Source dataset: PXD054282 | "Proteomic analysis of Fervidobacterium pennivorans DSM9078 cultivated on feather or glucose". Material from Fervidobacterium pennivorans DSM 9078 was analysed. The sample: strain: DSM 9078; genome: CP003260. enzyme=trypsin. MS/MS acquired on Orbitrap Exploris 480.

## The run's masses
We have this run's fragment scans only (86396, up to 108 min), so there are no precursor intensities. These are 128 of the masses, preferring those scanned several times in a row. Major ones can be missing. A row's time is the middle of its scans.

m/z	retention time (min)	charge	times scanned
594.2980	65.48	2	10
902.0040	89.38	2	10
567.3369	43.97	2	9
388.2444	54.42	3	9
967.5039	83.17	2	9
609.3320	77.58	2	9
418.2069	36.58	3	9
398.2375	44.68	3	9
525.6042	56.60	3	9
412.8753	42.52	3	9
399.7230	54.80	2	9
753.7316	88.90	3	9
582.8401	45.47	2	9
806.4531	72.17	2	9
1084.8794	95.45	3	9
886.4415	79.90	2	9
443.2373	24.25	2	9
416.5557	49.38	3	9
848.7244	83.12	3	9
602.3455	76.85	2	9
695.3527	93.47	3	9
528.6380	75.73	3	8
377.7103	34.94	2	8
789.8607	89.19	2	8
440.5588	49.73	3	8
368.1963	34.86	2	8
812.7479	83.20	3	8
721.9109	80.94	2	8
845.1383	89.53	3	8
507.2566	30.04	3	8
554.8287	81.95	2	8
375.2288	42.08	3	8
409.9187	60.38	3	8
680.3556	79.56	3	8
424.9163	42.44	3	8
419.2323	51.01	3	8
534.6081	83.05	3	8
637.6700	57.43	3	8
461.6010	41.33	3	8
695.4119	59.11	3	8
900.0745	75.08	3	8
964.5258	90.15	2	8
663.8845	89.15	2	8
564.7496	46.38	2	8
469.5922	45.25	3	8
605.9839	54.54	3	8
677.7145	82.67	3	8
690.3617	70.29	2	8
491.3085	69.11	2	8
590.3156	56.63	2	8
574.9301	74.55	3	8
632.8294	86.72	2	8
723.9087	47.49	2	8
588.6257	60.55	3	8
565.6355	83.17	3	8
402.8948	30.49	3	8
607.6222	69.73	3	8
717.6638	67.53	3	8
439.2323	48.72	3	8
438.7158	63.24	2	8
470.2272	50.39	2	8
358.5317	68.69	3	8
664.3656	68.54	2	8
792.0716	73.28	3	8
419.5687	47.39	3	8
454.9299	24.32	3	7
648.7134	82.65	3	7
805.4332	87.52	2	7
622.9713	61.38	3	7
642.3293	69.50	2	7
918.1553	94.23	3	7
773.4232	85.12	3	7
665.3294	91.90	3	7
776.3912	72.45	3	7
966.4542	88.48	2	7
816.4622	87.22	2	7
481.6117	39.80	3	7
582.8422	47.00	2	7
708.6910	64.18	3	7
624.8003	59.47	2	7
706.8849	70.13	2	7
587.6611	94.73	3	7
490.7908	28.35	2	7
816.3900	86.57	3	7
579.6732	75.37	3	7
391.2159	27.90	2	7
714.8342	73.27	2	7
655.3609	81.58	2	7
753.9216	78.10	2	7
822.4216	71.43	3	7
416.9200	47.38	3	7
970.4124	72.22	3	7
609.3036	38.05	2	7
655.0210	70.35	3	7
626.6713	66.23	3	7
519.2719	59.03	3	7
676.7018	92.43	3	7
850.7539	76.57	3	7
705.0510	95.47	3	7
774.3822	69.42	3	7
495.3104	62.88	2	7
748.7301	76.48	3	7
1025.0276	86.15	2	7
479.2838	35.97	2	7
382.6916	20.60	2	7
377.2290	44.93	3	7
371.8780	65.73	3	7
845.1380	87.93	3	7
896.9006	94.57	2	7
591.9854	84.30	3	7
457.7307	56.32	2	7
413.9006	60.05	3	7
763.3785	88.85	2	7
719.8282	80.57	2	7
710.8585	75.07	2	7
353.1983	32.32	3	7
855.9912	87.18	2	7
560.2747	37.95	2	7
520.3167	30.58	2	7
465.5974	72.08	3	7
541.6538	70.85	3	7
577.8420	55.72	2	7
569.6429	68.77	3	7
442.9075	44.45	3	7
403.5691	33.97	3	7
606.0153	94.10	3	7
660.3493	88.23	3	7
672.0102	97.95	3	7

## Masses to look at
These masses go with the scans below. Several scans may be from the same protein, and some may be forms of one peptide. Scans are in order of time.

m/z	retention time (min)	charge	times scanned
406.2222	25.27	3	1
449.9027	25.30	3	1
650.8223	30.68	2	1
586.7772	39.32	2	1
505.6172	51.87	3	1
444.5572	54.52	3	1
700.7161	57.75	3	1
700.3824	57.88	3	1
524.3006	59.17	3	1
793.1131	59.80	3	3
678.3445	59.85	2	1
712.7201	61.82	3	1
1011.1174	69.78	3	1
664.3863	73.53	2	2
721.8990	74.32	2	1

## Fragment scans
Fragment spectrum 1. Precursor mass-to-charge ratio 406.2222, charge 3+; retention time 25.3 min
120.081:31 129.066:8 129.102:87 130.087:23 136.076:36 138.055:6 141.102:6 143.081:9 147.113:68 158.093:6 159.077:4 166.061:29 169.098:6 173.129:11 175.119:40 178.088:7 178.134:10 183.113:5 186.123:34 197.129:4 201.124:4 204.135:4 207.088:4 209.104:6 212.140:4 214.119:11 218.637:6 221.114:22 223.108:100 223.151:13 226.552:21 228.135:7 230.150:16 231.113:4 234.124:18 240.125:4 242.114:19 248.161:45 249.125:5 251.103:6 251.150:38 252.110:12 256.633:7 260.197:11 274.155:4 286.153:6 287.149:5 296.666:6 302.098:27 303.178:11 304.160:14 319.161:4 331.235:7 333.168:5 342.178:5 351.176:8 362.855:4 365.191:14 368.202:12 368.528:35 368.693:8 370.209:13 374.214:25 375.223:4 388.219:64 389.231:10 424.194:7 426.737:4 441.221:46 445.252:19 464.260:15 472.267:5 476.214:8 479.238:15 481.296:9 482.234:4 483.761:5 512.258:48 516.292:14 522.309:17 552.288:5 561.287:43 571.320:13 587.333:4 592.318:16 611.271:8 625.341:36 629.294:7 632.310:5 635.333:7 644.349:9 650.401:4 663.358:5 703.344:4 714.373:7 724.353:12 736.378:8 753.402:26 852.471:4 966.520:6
Annotation:
| m/z | ion |
|---|---|
| 175.119 | y1 |
| 304.160 | y2 |
| 441.221 | y3 |
| 221.114 | y3²⁺ |
| 512.258 | y4 |
| 256.633 | y4²⁺ |
| 625.341 | y5 |
| 753.402 | y6 |
| 852.471 | y7 |
| 426.737 | y7²⁺ |
| 966.520 | y8 |
| 483.761 | y8²⁺ |
| 552.288 | y9²⁺ |
| 368.528 | y9³⁺ |
| 251.150 | b2 |
| 365.191 | b3 |
| 464.260 | b4 |
| 592.318 | b5 |
| 296.666 | b5²⁺ |
| 158.093 | y1-NH3 |
| 286.153 | y2-H2O |
| 424.194 | y3-NH3 |
| 736.378 | y6-NH3 |
| 368.202 | y6-H2O²⁺ |
| 368.693 | y6-NH3²⁺ |
| 223.151 | a2 |
| 342.178 | NVQ internal |
| 351.176 | HNV internal |
| 479.238 | HNVQ internal |
First choice: LHNVQLAHER
Confidence in the match: 0.99
Not ruled out: nothing close

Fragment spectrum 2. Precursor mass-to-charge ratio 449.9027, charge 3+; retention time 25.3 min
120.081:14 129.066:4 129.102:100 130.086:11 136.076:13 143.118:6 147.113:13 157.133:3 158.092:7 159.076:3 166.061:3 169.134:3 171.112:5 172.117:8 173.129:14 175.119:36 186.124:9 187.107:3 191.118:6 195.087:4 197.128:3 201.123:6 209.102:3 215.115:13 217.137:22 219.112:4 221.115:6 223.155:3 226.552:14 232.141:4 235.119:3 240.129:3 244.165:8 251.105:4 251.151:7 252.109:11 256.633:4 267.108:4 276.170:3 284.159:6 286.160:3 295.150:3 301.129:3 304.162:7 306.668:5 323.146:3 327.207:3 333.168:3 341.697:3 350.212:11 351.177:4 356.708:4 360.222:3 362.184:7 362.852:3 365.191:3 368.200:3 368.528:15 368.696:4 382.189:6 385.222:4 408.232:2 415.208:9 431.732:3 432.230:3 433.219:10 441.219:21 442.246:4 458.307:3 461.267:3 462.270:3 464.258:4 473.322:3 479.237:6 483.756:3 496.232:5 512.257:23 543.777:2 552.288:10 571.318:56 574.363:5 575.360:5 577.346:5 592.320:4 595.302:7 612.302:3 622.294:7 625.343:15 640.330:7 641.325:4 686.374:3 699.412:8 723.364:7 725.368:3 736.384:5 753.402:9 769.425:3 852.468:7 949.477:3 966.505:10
Against scan 1, this peptide measures about 131.04 Da heavier. The peaks in common include scan 1's y4²⁺, y5, y6, y7, y8, y8²⁺, y9²⁺ and y9³⁺. Moved by the same mass, divided by the ion's charge: scan 1's b2 to 382.189 (b3 here), b3 to 496.232 (b4 here), b4 to 595.302 (b5 here), b5 to 723.364 (b6 here), b5²⁺ to 362.184 (b6²⁺ here).
Annotation:
| m/z | ion |
|---|---|
| 175.119 | y1 |
| 304.162 | y2 |
| 441.219 | y3 |
| 221.115 | y3²⁺ |
| 512.257 | y4 |
| 256.633 | y4²⁺ |
| 625.343 | y5 |
| 753.402 | y6 |
| 852.468 | y7 |
| 966.505 | y8 |
| 483.756 | y8²⁺ |
| 552.288 | y9²⁺ |
| 368.528 | y9³⁺ |
| 382.189 | b3 |
| 496.232 | b4 |
| 595.302 | b5 |
| 723.364 | b6 |
| 362.184 | b6²⁺ |
| 158.092 | y1-NH3 |
| 736.384 | y6-NH3 |
| 368.200 | y6-H2O²⁺ |
| 368.696 | y6-NH3²⁺ |
| 949.477 | y8-NH3 |
| 543.777 | y9-NH3²⁺ |
| 217.137 | a2 |
| 351.177 | HNV internal |
| 365.191 | LHN internal |
| 464.258 | LHNV internal |
| 479.237 | HNVQ internal |
First choice: MLHNVQLAHER
Confidence in the match: 0.99
Not ruled out: nothing close

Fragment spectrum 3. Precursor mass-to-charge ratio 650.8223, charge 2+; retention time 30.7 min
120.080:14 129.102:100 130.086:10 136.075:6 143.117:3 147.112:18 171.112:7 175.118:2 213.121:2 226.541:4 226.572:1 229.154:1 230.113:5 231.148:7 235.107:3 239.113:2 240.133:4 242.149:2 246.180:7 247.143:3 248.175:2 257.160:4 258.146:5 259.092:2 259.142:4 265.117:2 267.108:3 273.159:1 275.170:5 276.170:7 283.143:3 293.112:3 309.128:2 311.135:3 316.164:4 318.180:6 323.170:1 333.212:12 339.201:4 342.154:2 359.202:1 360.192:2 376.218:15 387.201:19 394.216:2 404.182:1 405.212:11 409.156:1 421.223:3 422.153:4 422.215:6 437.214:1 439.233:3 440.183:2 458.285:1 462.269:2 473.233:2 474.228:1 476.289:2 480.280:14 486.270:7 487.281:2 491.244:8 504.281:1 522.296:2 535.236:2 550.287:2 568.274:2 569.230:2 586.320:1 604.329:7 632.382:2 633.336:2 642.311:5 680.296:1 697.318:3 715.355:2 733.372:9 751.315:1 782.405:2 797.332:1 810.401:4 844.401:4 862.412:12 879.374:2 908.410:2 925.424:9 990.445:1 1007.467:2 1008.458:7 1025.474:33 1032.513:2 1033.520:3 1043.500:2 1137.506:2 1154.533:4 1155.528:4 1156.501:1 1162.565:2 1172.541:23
Annotation:
| m/z | ion |
|---|---|
| 147.112 | y1 |
| 275.170 | y2 |
| 376.218 | y3 |
| 491.244 | y4 |
| 604.329 | y5 |
| 733.372 | y6 |
| 862.412 | y7 |
| 1025.474 | y8 |
| 1172.541 | y9 |
| 276.170 | b2 |
| 439.233 | b3 |
| 568.274 | b4 |
| 697.318 | b5 |
| 810.401 | b6 |
| 925.424 | b7 |
| 1154.533 | b9 |
| 129.102 | y1-H2O |
| 130.086 | y1-NH3 |
| 257.160 | y2-H2O |
| 258.146 | y2-NH3 |
| 473.233 | y4-H2O |
| 586.320 | y5-H2O |
| 715.355 | y6-H2O |
| 844.401 | y7-H2O |
| 1007.467 | y8-H2O |
| 259.142 | b2-NH3 |
| 421.223 | b3-H2O |
| 680.296 | b5-NH3 |
| 1008.458 | b8-H2O |
| 1137.506 | b9-NH3 |
| 248.175 | a2 |
| 782.405 | a6 |
| 642.311 | precursor-NH3²⁺ |
| 230.113 | TQ internal |
| 259.092 | EE internal |
| 265.117 | YE-CO internal |
| 293.112 | YE internal |
| 422.153 | YEE internal |
| 440.183 | FYE internal |
| 535.236 | YEEL internal |
| 120.080 | imm. F |
| 136.075 | imm. Y |
| 1155.528 | b9 iso1 |
First choice: KFYEELDTQK
Confidence in the match: 0.99
Not ruled out: nothing close

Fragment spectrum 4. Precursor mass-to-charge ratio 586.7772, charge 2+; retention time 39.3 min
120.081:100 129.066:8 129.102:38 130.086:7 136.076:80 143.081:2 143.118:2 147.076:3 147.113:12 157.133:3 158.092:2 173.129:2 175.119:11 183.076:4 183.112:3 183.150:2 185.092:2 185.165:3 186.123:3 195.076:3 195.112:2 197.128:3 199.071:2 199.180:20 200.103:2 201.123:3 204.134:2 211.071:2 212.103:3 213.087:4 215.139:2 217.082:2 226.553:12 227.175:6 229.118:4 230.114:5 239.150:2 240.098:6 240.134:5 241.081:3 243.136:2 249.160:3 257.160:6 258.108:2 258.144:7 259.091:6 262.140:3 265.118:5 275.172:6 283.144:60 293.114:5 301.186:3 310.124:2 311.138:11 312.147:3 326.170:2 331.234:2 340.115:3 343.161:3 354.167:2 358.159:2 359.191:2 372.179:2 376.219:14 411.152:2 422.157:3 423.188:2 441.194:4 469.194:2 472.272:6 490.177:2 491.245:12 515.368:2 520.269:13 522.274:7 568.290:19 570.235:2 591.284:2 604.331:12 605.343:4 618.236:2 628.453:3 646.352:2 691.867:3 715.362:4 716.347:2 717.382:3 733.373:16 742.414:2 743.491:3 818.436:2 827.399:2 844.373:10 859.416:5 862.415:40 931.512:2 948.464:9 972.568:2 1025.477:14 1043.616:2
Relative to scan 3, the neutral mass is about 128.09 Da lighter. The peaks in common include scan 3's y1, y2, y3, y4, y5, y6, y7 and y8. Shifted by that mass: scan 3's b3 to 311.138 (b2 here).
Annotation:
| m/z | ion |
|---|---|
| 147.113 | y1 |
| 275.172 | y2 |
| 376.219 | y3 |
| 491.245 | y4 |
| 604.331 | y5 |
| 733.373 | y6 |
| 862.415 | y7 |
| 1025.477 | y8 |
| 311.138 | b2 |
| 129.102 | y1-H2O |
| 130.086 | y1-NH3 |
| 257.160 | y2-H2O |
| 258.144 | y2-NH3 |
| 359.191 | y3-NH3 |
| 715.362 | y6-H2O |
| 716.347 | y6-NH3 |
| 283.144 | a2 |
| 199.071 | DT-H2O internal |
| 201.123 | LD-CO internal |
| 212.103 | TQ-H2O internal |
| 215.139 | EL-CO internal |
| 217.082 | DT internal |
| 229.118 | LD internal |
| 230.114 | TQ internal |
| 241.081 | EE-H2O internal |
| 243.136 | EL internal |
| 259.091 | EE internal |
| 265.118 | YE-CO internal |
| 293.114 | YE internal |
| 354.167 | EEL-H2O internal |
| 358.159 | ELD internal |
| 372.179 | EEL internal |
| 422.157 | YEE internal |
| 120.081 | imm. F |
| 136.076 | imm. Y |
First choice: FYEELDTQK
Confidence in the match: 0.99
Not ruled out: nothing close

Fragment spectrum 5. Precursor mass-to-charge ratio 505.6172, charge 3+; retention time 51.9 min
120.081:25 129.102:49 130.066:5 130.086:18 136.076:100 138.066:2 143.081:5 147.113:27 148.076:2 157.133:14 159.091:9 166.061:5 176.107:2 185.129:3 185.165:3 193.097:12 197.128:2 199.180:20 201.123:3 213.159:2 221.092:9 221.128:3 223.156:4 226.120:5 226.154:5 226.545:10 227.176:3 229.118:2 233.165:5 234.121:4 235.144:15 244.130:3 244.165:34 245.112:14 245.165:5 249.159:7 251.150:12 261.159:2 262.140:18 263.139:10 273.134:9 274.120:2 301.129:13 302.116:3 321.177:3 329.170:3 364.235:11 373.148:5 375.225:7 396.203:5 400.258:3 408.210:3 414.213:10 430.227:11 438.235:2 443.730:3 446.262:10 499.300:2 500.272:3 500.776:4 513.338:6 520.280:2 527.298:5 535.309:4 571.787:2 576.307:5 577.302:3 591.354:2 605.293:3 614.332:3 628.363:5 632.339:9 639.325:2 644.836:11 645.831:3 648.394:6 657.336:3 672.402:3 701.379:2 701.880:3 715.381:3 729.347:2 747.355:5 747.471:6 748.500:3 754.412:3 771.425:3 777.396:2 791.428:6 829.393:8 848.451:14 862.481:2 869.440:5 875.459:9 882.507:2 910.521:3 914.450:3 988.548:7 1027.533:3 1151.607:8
Annotation:
| m/z | ion |
|---|---|
| 147.113 | y1 |
| 262.140 | y2 |
| 375.225 | y3 |
| 446.262 | y4 |
| 632.339 | y5 |
| 875.459 | y7 |
| 438.235 | y7²⁺ |
| 988.548 | y8 |
| 1151.607 | y9 |
| 576.307 | y9²⁺ |
| 644.836 | y10²⁺ |
| 430.227 | y10³⁺ |
| 701.379 | y11²⁺ |
| 227.176 | b2 |
| 364.235 | b3 |
| 527.298 | b4 |
| 129.102 | y1-H2O |
| 130.086 | y1-NH3 |
| 244.130 | y2-H2O |
| 245.112 | y2-NH3 |
| 614.332 | y5-H2O |
| 729.347 | y6-H2O |
| 199.180 | a2 |
| 499.300 | a4 |
| 157.133 | AI-CO internal |
| 185.129 | AI internal |
| 201.123 | ID-CO internal |
| 223.156 | LH-CO internal |
| 229.118 | ID internal |
| 251.150 | LH internal |
| 273.134 | HY-CO internal |
| 274.120 | DW-CO internal |
| 301.129 | HY internal |
| 302.116 | DW internal |
| 373.148 | DWA internal |
| 414.213 | LHY internal |
| 520.280 | YIKD internal |
| 136.076 | imm. Y |
| 159.091 | imm. W |
| 701.880 | y11²⁺ iso1 |
First choice: ILHYIKDWAIDK
Confidence in the match: 0.99
Not ruled out: nothing close
Further peaks fit a co-eluting peptide: YGYDLGVPK [z=2] - b2 221.092, y2 244.165, y4 400.258, y5 513.338, y6 628.363, y7 791.428, y8 848.451

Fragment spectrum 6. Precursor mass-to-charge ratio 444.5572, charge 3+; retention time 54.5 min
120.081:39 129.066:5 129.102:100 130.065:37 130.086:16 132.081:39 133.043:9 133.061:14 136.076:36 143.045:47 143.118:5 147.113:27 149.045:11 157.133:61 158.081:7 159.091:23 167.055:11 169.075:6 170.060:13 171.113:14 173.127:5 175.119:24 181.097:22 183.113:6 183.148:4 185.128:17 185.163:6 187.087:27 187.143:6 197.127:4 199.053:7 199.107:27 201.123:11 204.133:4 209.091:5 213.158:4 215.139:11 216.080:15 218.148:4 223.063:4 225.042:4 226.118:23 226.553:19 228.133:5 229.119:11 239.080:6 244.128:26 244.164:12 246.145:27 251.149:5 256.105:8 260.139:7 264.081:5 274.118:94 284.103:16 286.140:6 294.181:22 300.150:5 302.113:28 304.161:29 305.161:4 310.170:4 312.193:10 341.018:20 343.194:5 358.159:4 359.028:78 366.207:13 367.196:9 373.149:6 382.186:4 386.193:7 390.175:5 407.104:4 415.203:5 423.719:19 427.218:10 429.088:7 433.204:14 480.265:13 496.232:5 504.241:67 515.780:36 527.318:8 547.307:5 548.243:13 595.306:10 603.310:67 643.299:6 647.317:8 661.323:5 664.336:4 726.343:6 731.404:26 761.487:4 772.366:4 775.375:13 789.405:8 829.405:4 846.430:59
Annotation:
| m/z | ion |
|---|---|
| 175.119 | y1 |
| 304.161 | y2 |
| 433.204 | y3 |
| 504.241 | y4 |
| 603.310 | y5 |
| 731.404 | y6 |
| 366.207 | y6²⁺ |
| 846.430 | y7 |
| 423.719 | y7²⁺ |
| 480.265 | y8²⁺ |
| 515.780 | y9²⁺ |
| 302.113 | b2 |
| 373.149 | b3 |
| 829.405 | y7-NH3 |
| 415.203 | y7-NH3²⁺ |
| 284.103 | b2-H2O |
| 274.118 | a2 |
| 159.091 | imm. W |
First choice: DWAIDKVAEER
Confidence in the match: 0.99
Not ruled out: nothing close

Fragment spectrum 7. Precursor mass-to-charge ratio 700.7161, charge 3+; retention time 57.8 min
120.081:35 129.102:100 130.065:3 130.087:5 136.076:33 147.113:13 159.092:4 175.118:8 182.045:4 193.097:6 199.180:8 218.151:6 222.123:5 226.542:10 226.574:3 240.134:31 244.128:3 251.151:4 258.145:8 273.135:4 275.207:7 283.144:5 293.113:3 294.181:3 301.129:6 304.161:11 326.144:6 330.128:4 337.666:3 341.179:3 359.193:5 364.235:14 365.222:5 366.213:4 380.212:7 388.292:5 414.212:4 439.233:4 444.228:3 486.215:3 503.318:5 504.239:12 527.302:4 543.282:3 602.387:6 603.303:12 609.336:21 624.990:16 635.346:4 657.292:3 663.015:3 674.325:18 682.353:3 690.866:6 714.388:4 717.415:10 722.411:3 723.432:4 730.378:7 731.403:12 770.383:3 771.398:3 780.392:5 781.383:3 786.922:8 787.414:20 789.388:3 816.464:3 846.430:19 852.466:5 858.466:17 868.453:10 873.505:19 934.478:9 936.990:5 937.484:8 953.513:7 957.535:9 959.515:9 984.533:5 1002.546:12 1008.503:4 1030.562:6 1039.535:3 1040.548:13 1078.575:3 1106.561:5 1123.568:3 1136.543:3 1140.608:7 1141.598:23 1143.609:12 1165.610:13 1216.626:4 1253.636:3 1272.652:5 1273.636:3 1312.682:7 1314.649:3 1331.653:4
Annotation:
| m/z | ion |
|---|---|
| 175.118 | y1 |
| 304.161 | y2 |
| 504.239 | y4 |
| 603.303 | y5 |
| 731.403 | y6 |
| 846.430 | y7 |
| 959.515 | y8 |
| 1030.562 | y9 |
| 1216.626 | y10 |
| 1331.653 | y11 |
| 730.378 | y12²⁺ |
| 786.922 | y13²⁺ |
| 868.453 | y14²⁺ |
| 936.990 | y15²⁺ |
| 624.990 | y15³⁺ |
| 364.235 | b3 |
| 527.302 | b4 |
| 1140.608 | b9 |
| 714.388 | y6-NH3 |
| 1314.649 | y11-NH3 |
| 984.533 | y16-H2O²⁺ |
| 199.180 | a2 |
| 330.128 | AEE internal |
| 414.212 | LHY internal |
| 136.076 | imm. Y |
| 159.092 | imm. W |
| 937.484 | y15²⁺ iso1 |
First choice: ILHYIKDWAIDKVAEER at M+1
Confidence in the match: 0.99
Not ruled out: nothing close

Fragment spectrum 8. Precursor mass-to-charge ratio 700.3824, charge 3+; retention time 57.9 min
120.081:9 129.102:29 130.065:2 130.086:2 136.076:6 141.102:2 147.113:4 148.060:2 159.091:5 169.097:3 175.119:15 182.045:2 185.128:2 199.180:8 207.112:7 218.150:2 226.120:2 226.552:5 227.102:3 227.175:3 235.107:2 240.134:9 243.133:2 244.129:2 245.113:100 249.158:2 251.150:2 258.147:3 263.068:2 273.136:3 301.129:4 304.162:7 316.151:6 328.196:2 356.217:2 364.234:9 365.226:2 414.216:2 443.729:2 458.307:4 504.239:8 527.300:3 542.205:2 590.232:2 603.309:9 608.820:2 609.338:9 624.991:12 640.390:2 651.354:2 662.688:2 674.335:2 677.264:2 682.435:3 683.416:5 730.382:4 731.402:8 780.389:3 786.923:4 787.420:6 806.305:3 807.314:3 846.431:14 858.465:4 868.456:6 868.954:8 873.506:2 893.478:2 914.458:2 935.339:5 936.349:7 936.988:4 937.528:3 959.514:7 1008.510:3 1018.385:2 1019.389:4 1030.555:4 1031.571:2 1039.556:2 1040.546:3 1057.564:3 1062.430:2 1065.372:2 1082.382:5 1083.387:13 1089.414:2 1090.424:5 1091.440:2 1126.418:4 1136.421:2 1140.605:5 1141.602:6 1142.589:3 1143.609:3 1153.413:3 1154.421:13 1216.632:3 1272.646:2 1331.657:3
Against scan 5, the neutral mass is about 584.30 Da heavier. Shared peaks include scan 5's b2, b3 and b4. Moved by the same mass: that scan's y1 to 731.402 (y6 here), y2 to 846.431 (y7 here), y3 to 959.514 (y8 here), y4 to 1030.555 (y9 here), y5 to 1216.632 (y10 here).
Annotation:
| m/z | ion |
|---|---|
| 175.119 | y1 |
| 304.162 | y2 |
| 504.239 | y4 |
| 603.309 | y5 |
| 731.402 | y6 |
| 846.431 | y7 |
| 959.514 | y8 |
| 1030.555 | y9 |
| 1216.632 | y10 |
| 608.820 | y10²⁺ |
| 1331.657 | y11 |
| 730.382 | y12²⁺ |
| 786.923 | y13²⁺ |
| 868.456 | y14²⁺ |
| 936.988 | y15²⁺ |
| 624.991 | y15³⁺ |
| 662.688 | y16³⁺ |
| 227.175 | b2 |
| 364.234 | b3 |
| 527.300 | b4 |
| 199.180 | a2 |
| 414.216 | LHY internal |
| 136.076 | imm. Y |
| 159.091 | imm. W |
| 787.420 | y13²⁺ iso1 |
| 868.954 | y14²⁺ iso1 |
First choice: ILHYIKDWAIDKVAEER
Confidence in the match: 0.99
Not ruled out: nothing close

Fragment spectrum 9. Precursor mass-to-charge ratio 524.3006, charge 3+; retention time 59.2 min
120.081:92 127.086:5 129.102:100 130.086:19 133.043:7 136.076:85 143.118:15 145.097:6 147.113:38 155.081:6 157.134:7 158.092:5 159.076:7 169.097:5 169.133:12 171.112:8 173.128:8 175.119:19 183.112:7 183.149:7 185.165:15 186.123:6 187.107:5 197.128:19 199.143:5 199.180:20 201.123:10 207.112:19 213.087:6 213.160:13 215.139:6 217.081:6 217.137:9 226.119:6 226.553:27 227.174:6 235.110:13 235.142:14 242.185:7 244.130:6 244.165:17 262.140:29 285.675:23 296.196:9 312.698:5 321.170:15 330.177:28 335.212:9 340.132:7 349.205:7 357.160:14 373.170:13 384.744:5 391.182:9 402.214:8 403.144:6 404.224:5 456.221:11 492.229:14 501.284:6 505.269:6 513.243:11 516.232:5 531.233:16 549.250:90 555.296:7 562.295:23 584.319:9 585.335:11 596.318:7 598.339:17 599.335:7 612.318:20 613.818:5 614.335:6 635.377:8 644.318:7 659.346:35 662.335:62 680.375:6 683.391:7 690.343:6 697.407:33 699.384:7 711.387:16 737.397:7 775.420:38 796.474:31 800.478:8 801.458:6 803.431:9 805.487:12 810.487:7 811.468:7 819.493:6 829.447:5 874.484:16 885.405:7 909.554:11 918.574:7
Annotation:
| m/z | ion |
|---|---|
| 147.113 | y1 |
| 262.140 | y2 |
| 391.182 | y3 |
| 492.229 | y4 |
| 549.250 | y5 |
| 662.335 | y6 |
| 775.420 | y7 |
| 874.484 | y8 |
| 585.335 | y11²⁺ |
| 242.185 | b2 |
| 402.214 | b3 |
| 598.339 | b5 |
| 697.407 | b6 |
| 349.205 | b6²⁺ |
| 796.474 | b7 |
| 909.554 | b8 |
| 129.102 | y1-H2O |
| 130.086 | y1-NH3 |
| 244.130 | y2-H2O |
| 373.170 | y3-H2O |
| 531.233 | y5-H2O |
| 644.318 | y6-H2O |
| 680.375 | b6-NH3 |
| 296.196 | PVV internal |
| 357.160 | C(+57.02)PV internal |
| 403.144 | GTED internal |
| 133.043 | imm. C(cam) |
First choice: IKC(+57.02)PVVVLIGTEDK
Confidence in the match: 0.99
Not ruled out: nothing close
Further peaks fit a co-eluting peptide: GKVVM(+15.99)LVGIPGTSAAR [z=3] - y1 175.119, b2 186.123, y4 404.224, y5 505.269, y6 562.295, y7 659.346, y9 829.447

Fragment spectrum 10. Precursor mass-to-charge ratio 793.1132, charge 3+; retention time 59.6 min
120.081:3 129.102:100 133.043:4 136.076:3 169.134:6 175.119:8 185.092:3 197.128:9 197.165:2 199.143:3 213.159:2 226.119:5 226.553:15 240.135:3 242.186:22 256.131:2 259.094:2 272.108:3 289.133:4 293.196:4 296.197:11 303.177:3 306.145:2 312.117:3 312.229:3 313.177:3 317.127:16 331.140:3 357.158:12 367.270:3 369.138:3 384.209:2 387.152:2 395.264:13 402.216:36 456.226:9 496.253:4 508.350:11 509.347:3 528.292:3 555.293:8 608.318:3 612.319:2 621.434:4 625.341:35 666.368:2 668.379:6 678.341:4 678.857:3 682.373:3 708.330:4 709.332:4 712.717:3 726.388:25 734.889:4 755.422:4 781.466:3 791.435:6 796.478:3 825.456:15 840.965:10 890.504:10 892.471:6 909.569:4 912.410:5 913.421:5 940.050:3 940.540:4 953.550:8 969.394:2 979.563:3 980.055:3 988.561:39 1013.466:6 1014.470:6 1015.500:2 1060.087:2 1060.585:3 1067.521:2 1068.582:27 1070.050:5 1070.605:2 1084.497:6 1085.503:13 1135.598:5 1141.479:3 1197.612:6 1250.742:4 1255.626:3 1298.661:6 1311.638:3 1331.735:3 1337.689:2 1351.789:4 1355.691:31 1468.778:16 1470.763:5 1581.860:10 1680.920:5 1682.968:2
Against scan 9, the neutral mass is about 806.44 Da heavier. Recurring here: scan 9's b2, b3, b7 and b8. Shifted by that mass: scan 9's y1 to 953.550 (y9 here), y2 to 1068.582 (y10 here), y3 to 1197.612 (y11 here), y4 to 1298.661 (y12 here), y5 to 1355.691 (y13 here).
Annotation:
| m/z | ion |
|---|---|
| 175.119 | y1 |
| 303.177 | y3 |
| 528.292 | y5 |
| 625.341 | y6 |
| 313.177 | y6²⁺ |
| 726.388 | y7 |
| 825.456 | y8 |
| 953.550 | y9 |
| 1068.582 | y10 |
| 1197.612 | y11 |
| 1298.661 | y12 |
| 1355.691 | y13 |
| 678.341 | y13²⁺ |
| 1468.778 | y14 |
| 734.889 | y14²⁺ |
| 1581.860 | y15 |
| 791.435 | y15²⁺ |
| 1680.920 | y16 |
| 840.965 | y16²⁺ |
| 890.504 | y17²⁺ |
| 940.050 | y18²⁺ |
| 988.561 | y19²⁺ |
| 712.717 | y20³⁺ |
| 755.422 | y21³⁺ |
| 242.186 | b2 |
| 402.216 | b3 |
| 796.478 | b7 |
| 909.569 | b8 |
| 256.131 | y5-NH3²⁺ |
| 608.318 | y6-NH3 |
| 1337.689 | y13-H2O |
| 979.563 | y19-H2O²⁺ |
| 980.055 | y19-NH3²⁺ |
| 384.209 | b3-H2O |
| 169.134 | PV-CO internal |
| 197.128 | PV internal |
| 199.143 | VV internal |
| 213.159 | VL internal |
| 226.119 | PQ internal |
| 289.133 | KC(+57.02) internal |
| 296.197 | PVV internal |
| 312.229 | VVL internal |
| 357.158 | C(+57.02)PV internal |
| 395.264 | PVVV internal |
| 456.226 | C(+57.02)PVV internal |
| 508.350 | PVVVL internal |
| 621.434 | PVVVLI internal |
| 133.043 | imm. C(cam) |
First choice: IKC(+57.02)PVVVLIGTEDKVTPPQGAR
Confidence in the match: 0.99
Not ruled out: nothing close

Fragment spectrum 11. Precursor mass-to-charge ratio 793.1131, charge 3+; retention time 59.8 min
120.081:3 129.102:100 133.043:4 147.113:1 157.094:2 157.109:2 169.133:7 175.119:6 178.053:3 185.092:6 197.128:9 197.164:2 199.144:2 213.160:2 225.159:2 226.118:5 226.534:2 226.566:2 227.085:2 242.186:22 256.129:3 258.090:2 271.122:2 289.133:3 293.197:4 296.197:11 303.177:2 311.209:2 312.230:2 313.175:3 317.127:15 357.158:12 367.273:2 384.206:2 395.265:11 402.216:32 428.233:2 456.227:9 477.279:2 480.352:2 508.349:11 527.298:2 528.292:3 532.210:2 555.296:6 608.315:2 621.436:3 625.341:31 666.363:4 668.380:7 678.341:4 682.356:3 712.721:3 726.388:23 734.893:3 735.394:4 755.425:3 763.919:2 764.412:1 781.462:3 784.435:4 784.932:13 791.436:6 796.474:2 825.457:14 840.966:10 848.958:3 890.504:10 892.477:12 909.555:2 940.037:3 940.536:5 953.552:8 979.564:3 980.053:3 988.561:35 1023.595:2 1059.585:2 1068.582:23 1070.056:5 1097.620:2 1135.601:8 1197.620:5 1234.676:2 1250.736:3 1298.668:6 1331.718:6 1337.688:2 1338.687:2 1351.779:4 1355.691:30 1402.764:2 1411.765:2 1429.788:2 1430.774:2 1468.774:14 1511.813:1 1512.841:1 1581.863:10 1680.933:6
Same precursor as scan 10 and at about the same time. Recurring here: scan 10's y15, y15²⁺, y16, y16²⁺, y17²⁺, y18²⁺, y19²⁺ and y20³⁺.
Annotation:
| m/z | ion |
|---|---|
| 175.119 | y1 |
| 303.177 | y3 |
| 528.292 | y5 |
| 625.341 | y6 |
| 313.175 | y6²⁺ |
| 726.388 | y7 |
| 825.457 | y8 |
| 953.552 | y9 |
| 477.279 | y9²⁺ |
| 1068.582 | y10 |
| 1197.620 | y11 |
| 1298.668 | y12 |
| 1355.691 | y13 |
| 1468.774 | y14 |
| 734.893 | y14²⁺ |
| 1581.863 | y15 |
| 791.436 | y15²⁺ |
| 1680.933 | y16 |
| 840.966 | y16²⁺ |
| 890.504 | y17²⁺ |
| 940.037 | y18²⁺ |
| 988.561 | y19²⁺ |
| 712.721 | y20³⁺ |
| 242.186 | b2 |
| 402.216 | b3 |
| 796.474 | b7 |
| 909.555 | b8 |
| 157.109 | y1-H2O |
| 608.315 | y6-NH3 |
| 1337.688 | y13-H2O |
| 979.564 | y19-H2O²⁺ |
| 980.053 | y19-NH3²⁺ |
| 225.159 | b2-NH3 |
| 384.206 | b3-H2O |
| 169.133 | PV-CO internal |
| 197.128 | PV internal |
| 199.144 | VV internal |
| 213.160 | VL internal |
| 226.118 | PQ internal |
| 258.090 | C(+57.02)P internal |
| 289.133 | KC(+57.02) internal |
| 296.197 | PVV internal |
| 312.230 | VVL internal |
| 357.158 | C(+57.02)PV internal |
| 395.265 | PVVV internal |
| 456.227 | C(+57.02)PVV internal |
| 508.349 | PVVVL internal |
| 621.436 | PVVVLI internal |
| 133.043 | imm. C(cam) |
| 735.394 | y14²⁺ iso1 |
| 940.536 | y18²⁺ iso1 |
| 1338.687 | y13-H2O iso1 |
First choice: IKC(+57.02)PVVVLIGTEDKVTPPQGAR
Confidence in the match: 0.99
Not ruled out: nothing close

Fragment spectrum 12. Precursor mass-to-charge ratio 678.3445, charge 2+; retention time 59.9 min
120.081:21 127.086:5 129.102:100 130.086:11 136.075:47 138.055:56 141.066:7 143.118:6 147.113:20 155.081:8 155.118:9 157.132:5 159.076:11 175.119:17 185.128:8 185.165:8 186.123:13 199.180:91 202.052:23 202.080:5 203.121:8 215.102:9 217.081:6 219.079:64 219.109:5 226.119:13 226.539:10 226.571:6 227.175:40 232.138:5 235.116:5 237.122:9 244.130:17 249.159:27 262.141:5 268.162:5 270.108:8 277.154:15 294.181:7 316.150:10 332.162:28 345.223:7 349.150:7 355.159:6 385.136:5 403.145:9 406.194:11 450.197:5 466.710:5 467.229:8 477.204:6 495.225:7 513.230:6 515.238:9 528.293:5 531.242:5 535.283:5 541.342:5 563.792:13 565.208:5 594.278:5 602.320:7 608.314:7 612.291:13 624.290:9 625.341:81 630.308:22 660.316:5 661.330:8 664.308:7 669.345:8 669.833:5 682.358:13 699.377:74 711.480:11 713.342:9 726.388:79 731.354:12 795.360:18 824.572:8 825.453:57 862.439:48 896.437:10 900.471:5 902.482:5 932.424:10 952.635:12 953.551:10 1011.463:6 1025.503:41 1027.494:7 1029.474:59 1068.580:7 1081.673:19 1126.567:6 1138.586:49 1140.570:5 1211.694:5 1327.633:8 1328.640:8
Relative to scan 11, the neutral mass is about 1021.64 Da lighter. The peaks in common include scan 11's y1, y5, y6, y7, y8, y9 and y10.
Annotation:
| m/z | ion |
|---|---|
| 175.119 | y1 |
| 528.293 | y5 |
| 625.341 | y6 |
| 726.388 | y7 |
| 825.453 | y8 |
| 953.551 | y9 |
| 1068.580 | y10 |
| 159.076 | b2 |
| 403.145 | b4 |
| 531.242 | b5 |
| 630.308 | b6 |
| 731.354 | b7 |
| 608.314 | y6-NH3 |
| 141.066 | b2-H2O |
| 270.108 | b3-H2O |
| 385.136 | b4-H2O |
| 513.230 | b5-H2O |
| 612.291 | b6-H2O |
| 713.342 | b7-H2O |
| 406.194 | b8-NH3²⁺ |
| 669.345 | precursor-H2O²⁺ |
| 669.833 | precursor-NH3²⁺ |
First choice: GTEDKVTPPQGAR
Confidence in the match: 0.90
Not ruled out: nothing close

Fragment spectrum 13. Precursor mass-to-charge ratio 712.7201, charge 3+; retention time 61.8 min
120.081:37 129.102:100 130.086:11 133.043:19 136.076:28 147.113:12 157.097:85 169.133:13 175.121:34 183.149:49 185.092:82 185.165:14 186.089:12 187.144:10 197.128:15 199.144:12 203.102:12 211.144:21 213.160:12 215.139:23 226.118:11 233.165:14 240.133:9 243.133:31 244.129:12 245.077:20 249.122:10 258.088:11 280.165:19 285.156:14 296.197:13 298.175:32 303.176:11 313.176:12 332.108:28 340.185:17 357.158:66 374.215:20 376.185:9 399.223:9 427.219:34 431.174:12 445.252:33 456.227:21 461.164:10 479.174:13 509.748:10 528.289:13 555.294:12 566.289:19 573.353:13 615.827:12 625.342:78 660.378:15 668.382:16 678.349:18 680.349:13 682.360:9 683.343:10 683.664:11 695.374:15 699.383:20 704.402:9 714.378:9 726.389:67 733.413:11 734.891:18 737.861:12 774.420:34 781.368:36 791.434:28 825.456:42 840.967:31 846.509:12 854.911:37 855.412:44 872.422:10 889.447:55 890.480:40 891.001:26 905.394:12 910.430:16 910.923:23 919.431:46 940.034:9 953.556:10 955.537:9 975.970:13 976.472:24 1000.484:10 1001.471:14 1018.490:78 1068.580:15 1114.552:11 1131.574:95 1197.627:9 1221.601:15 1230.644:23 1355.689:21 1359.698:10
Relative to scan 11, the neutral mass is about 241.18 Da lighter. Recurring here: scan 11's y8, y9, y11, y13, y14²⁺, y15²⁺, y16²⁺ and y18²⁺. Shifted by that mass: that scan's b7 to 555.294 (b5 here), b8 to 668.382 (b6 here).
Annotation:
| m/z | ion |
|---|---|
| 175.121 | y1 |
| 303.176 | y3 |
| 528.289 | y5 |
| 625.342 | y6 |
| 313.176 | y6²⁺ |
| 726.389 | y7 |
| 825.456 | y8 |
| 953.556 | y9 |
| 1197.627 | y11 |
| 1355.689 | y13 |
| 678.349 | y13²⁺ |
| 734.891 | y14²⁺ |
| 791.434 | y15²⁺ |
| 840.967 | y16²⁺ |
| 940.034 | y18²⁺ |
| 258.088 | b2 |
| 357.158 | b3 |
| 456.227 | b4 |
| 555.294 | b5 |
| 668.382 | b6 |
| 1068.580 | b10 |
| 133.043 | a1 |
| 296.197 | PVV internal |
First choice: C(+57.02)PVVVLIGTEDKVTPPQGAR
Confidence in the match: 0.99
Not ruled out: nothing close
Further peaks fit a co-eluting peptide: SPIEFSDEVLEDNSKAAQR [z=3] - b2 185.092, b3 298.175, y3 374.215, b4 427.219, y4 445.252, y6 660.378, y7 774.420, y8 889.447, b8 905.394, y9 1018.490, y10 1131.574, y11 1230.644

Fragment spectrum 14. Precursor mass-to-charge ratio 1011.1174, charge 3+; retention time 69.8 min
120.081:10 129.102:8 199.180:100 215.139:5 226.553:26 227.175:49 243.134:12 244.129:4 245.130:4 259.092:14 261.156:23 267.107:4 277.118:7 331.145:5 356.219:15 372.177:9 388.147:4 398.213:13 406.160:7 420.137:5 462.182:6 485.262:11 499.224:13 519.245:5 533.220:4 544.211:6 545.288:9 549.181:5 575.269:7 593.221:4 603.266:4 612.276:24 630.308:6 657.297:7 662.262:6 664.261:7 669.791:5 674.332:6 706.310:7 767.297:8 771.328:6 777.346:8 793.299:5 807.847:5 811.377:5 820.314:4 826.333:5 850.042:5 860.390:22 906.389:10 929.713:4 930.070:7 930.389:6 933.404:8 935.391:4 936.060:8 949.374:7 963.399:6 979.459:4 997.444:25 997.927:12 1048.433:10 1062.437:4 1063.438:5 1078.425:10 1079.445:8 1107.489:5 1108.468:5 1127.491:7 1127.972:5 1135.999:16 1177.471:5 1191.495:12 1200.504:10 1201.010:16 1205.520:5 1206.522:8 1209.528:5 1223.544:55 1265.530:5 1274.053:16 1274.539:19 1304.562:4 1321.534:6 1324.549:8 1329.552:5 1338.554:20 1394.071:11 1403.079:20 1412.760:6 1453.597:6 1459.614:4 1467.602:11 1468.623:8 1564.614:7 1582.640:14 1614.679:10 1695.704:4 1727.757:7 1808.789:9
Annotation:
| m/z | ion |
|---|---|
| 261.156 | y2 |
| 398.213 | y3 |
| 545.288 | y4 |
| 674.332 | y5 |
| 860.390 | y7 |
| 997.444 | y8 |
| 499.224 | y8²⁺ |
| 1223.544 | y10 |
| 612.276 | y10²⁺ |
| 1338.554 | y11 |
| 669.791 | y11²⁺ |
| 1467.602 | y12 |
| 1614.679 | y13 |
| 807.847 | y13²⁺ |
| 1727.757 | y14 |
| 1107.489 | y18²⁺ |
| 1135.999 | y19²⁺ |
| 1200.504 | y20²⁺ |
| 1274.053 | y21²⁺ |
| 1403.079 | y23²⁺ |
| 1459.614 | y24²⁺ |
| 227.175 | b2 |
| 356.219 | b3 |
| 485.262 | b4 |
| 1304.562 | b11 |
| 1808.789 | b15 |
| 129.102 | y1-H2O |
| 244.129 | y2-NH3 |
| 657.297 | y5-NH3 |
| 1108.468 | y9-H2O |
| 1205.520 | y10-H2O |
| 1206.522 | y10-NH3 |
| 603.266 | y10-H2O²⁺ |
| 1321.534 | y11-NH3 |
| 1127.491 | y19-NH3²⁺ |
| 1191.495 | y20-H2O²⁺ |
| 1265.530 | y21-NH3²⁺ |
| 1329.552 | y22-H2O²⁺ |
| 1394.071 | y23-H2O²⁺ |
| 199.180 | a2 |
| 215.139 | IE-CO internal |
| 243.134 | IE internal |
| 259.092 | EE internal |
| 267.107 | HE internal |
| 277.118 | EF internal |
| 372.177 | IEE internal |
| 406.160 | EEF internal |
| 519.245 | IEEF internal |
| 120.081 | imm. F |
| 1201.010 | y20²⁺ iso1 |
First choice: IIEEFEGGYHELFEDPEHGEEFHNK
Confidence in the match: 0.99
Not ruled out: nothing close

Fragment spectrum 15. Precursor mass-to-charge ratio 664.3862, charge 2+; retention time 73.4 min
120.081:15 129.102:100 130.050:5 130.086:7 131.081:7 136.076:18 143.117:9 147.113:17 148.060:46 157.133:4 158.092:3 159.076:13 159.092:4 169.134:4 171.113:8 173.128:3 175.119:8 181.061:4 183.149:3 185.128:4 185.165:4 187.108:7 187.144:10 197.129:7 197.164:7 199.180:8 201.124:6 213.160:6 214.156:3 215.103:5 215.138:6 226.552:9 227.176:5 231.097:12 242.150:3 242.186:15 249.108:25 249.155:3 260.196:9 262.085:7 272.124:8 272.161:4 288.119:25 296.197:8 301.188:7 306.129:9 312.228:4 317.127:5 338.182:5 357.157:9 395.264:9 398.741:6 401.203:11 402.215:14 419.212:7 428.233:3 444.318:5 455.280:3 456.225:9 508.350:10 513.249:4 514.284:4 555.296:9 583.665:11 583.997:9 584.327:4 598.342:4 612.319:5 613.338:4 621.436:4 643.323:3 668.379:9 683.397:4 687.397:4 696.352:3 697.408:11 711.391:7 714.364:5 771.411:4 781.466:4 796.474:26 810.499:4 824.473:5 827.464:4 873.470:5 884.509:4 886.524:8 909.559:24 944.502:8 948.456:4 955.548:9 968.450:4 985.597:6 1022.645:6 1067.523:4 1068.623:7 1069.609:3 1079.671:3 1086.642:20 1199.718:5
Compared with scan 9, this peptide measures about 243.12 Da lighter. Recurring here: that scan's b2, b3, b5, b6, b7 and b8. Shifted by that mass: scan 9's y3 to 148.060 (y1 here), y4 to 249.108 (y2 here), y5 to 306.129 (y3 here), y6 to 419.212 (y4 here).
Annotation:
| m/z | ion |
|---|---|
| 148.060 | y1 |
| 249.108 | y2 |
| 306.129 | y3 |
| 419.212 | y4 |
| 242.186 | b2 |
| 402.215 | b3 |
| 598.342 | b5 |
| 697.408 | b6 |
| 796.474 | b7 |
| 398.741 | b7²⁺ |
| 909.559 | b8 |
| 455.280 | b8²⁺ |
| 1022.645 | b9 |
| 1079.671 | b10 |
| 130.050 | y1-H2O |
| 231.097 | y2-H2O |
| 288.119 | y3-H2O |
| 401.203 | y4-H2O |
| 514.284 | y5-H2O |
| 272.161 | IGT internal |
| 296.197 | PVV internal |
| 312.228 | VVL internal |
| 357.157 | C(+57.02)PV internal |
| 395.264 | PVVV internal |
| 456.225 | C(+57.02)PVV internal |
| 508.350 | PVVVL internal |
| 621.436 | PVVVLI internal |
First choice: IKC(+57.02)PVVVLIGTE
Confidence in the match: 0.99
Not ruled out: nothing close

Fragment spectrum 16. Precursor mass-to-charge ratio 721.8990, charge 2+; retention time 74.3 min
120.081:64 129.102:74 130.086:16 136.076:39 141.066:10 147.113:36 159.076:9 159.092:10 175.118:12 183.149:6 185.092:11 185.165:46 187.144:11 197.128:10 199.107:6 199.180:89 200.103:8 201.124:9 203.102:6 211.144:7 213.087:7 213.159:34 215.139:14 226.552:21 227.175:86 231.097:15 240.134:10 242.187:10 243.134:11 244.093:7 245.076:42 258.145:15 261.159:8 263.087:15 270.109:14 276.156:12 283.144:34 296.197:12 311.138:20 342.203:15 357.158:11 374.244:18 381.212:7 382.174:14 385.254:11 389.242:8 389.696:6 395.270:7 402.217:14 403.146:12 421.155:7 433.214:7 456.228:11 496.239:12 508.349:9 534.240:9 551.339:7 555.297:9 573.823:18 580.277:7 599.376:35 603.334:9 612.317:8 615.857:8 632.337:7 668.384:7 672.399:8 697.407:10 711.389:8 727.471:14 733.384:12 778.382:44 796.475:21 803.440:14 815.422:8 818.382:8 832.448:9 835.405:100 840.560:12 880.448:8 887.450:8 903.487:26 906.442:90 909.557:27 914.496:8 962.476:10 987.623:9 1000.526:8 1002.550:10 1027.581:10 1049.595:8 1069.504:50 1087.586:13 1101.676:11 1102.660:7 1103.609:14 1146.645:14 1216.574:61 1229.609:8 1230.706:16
Compared with scan 15, this peptide measures about 115.03 Da heavier. The peaks in common include that scan's b2, b3, b6, b7 and b8. Moved by the same mass: that scan's y1 to 263.087 (y2 here), y3 to 421.155 (y4 here), y4 to 534.240 (y5 here).
Annotation:
| m/z | ion |
|---|---|
| 263.087 | y2 |
| 421.155 | y4 |
| 534.240 | y5 |
| 242.187 | b2 |
| 402.217 | b3 |
| 697.407 | b6 |
| 796.475 | b7 |
| 909.557 | b8 |
| 245.076 | y2-H2O |
| 403.146 | y4-H2O |
First choice: IKC(+57.02)PVVVLIGTED
Confidence in the match: 0.90
Not ruled out: nothing close

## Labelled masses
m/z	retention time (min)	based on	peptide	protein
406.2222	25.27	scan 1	LHNVQLAHER	Lysophospholipase (H9U9M6)
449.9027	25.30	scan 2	MLHNVQLAHER	Lysophospholipase (H9U9M6)
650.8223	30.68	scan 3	KFYEELDTQK	Lysophospholipase (H9U9M6)
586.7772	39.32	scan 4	FYEELDTQK	Lysophospholipase (H9U9M6)
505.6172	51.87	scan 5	ILHYIKDWAIDK	Lysophospholipase (H9U9M6)
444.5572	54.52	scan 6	DWAIDKVAEER	Lysophospholipase (H9U9M6)
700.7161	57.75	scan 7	ILHYIKDWAIDKVAEER at M+1	Lysophospholipase (H9U9M6)
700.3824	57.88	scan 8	ILHYIKDWAIDKVAEER	Lysophospholipase (H9U9M6)
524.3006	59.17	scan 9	IKC(+57.02)PVVVLIGTEDK	Lysophospholipase (H9U9M6)
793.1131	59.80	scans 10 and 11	IKC(+57.02)PVVVLIGTEDKVTPPQGAR	Lysophospholipase (H9U9M6)
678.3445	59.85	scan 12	GTEDKVTPPQGAR	Lysophospholipase (H9U9M6)
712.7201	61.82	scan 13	C(+57.02)PVVVLIGTEDKVTPPQGAR	Lysophospholipase (H9U9M6)
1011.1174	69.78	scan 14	IIEEFEGGYHELFEDPEHGEEFHNK	Lysophospholipase (H9U9M6)
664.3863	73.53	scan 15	IKC(+57.02)PVVVLIGTE	Lysophospholipase (H9U9M6)
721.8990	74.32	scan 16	IKC(+57.02)PVVVLIGTED	Lysophospholipase (H9U9M6)

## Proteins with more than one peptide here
- Scans 1, 2, 3, 4, 5, 6, 7, 8, 9, 10, 11, 12, 13, 14, 15 and 16: 14 peptides of Lysophospholipase (Ferpe_0057, H9U9M6). These scans cover residues 173-183 and 187-260 of its 260 residues.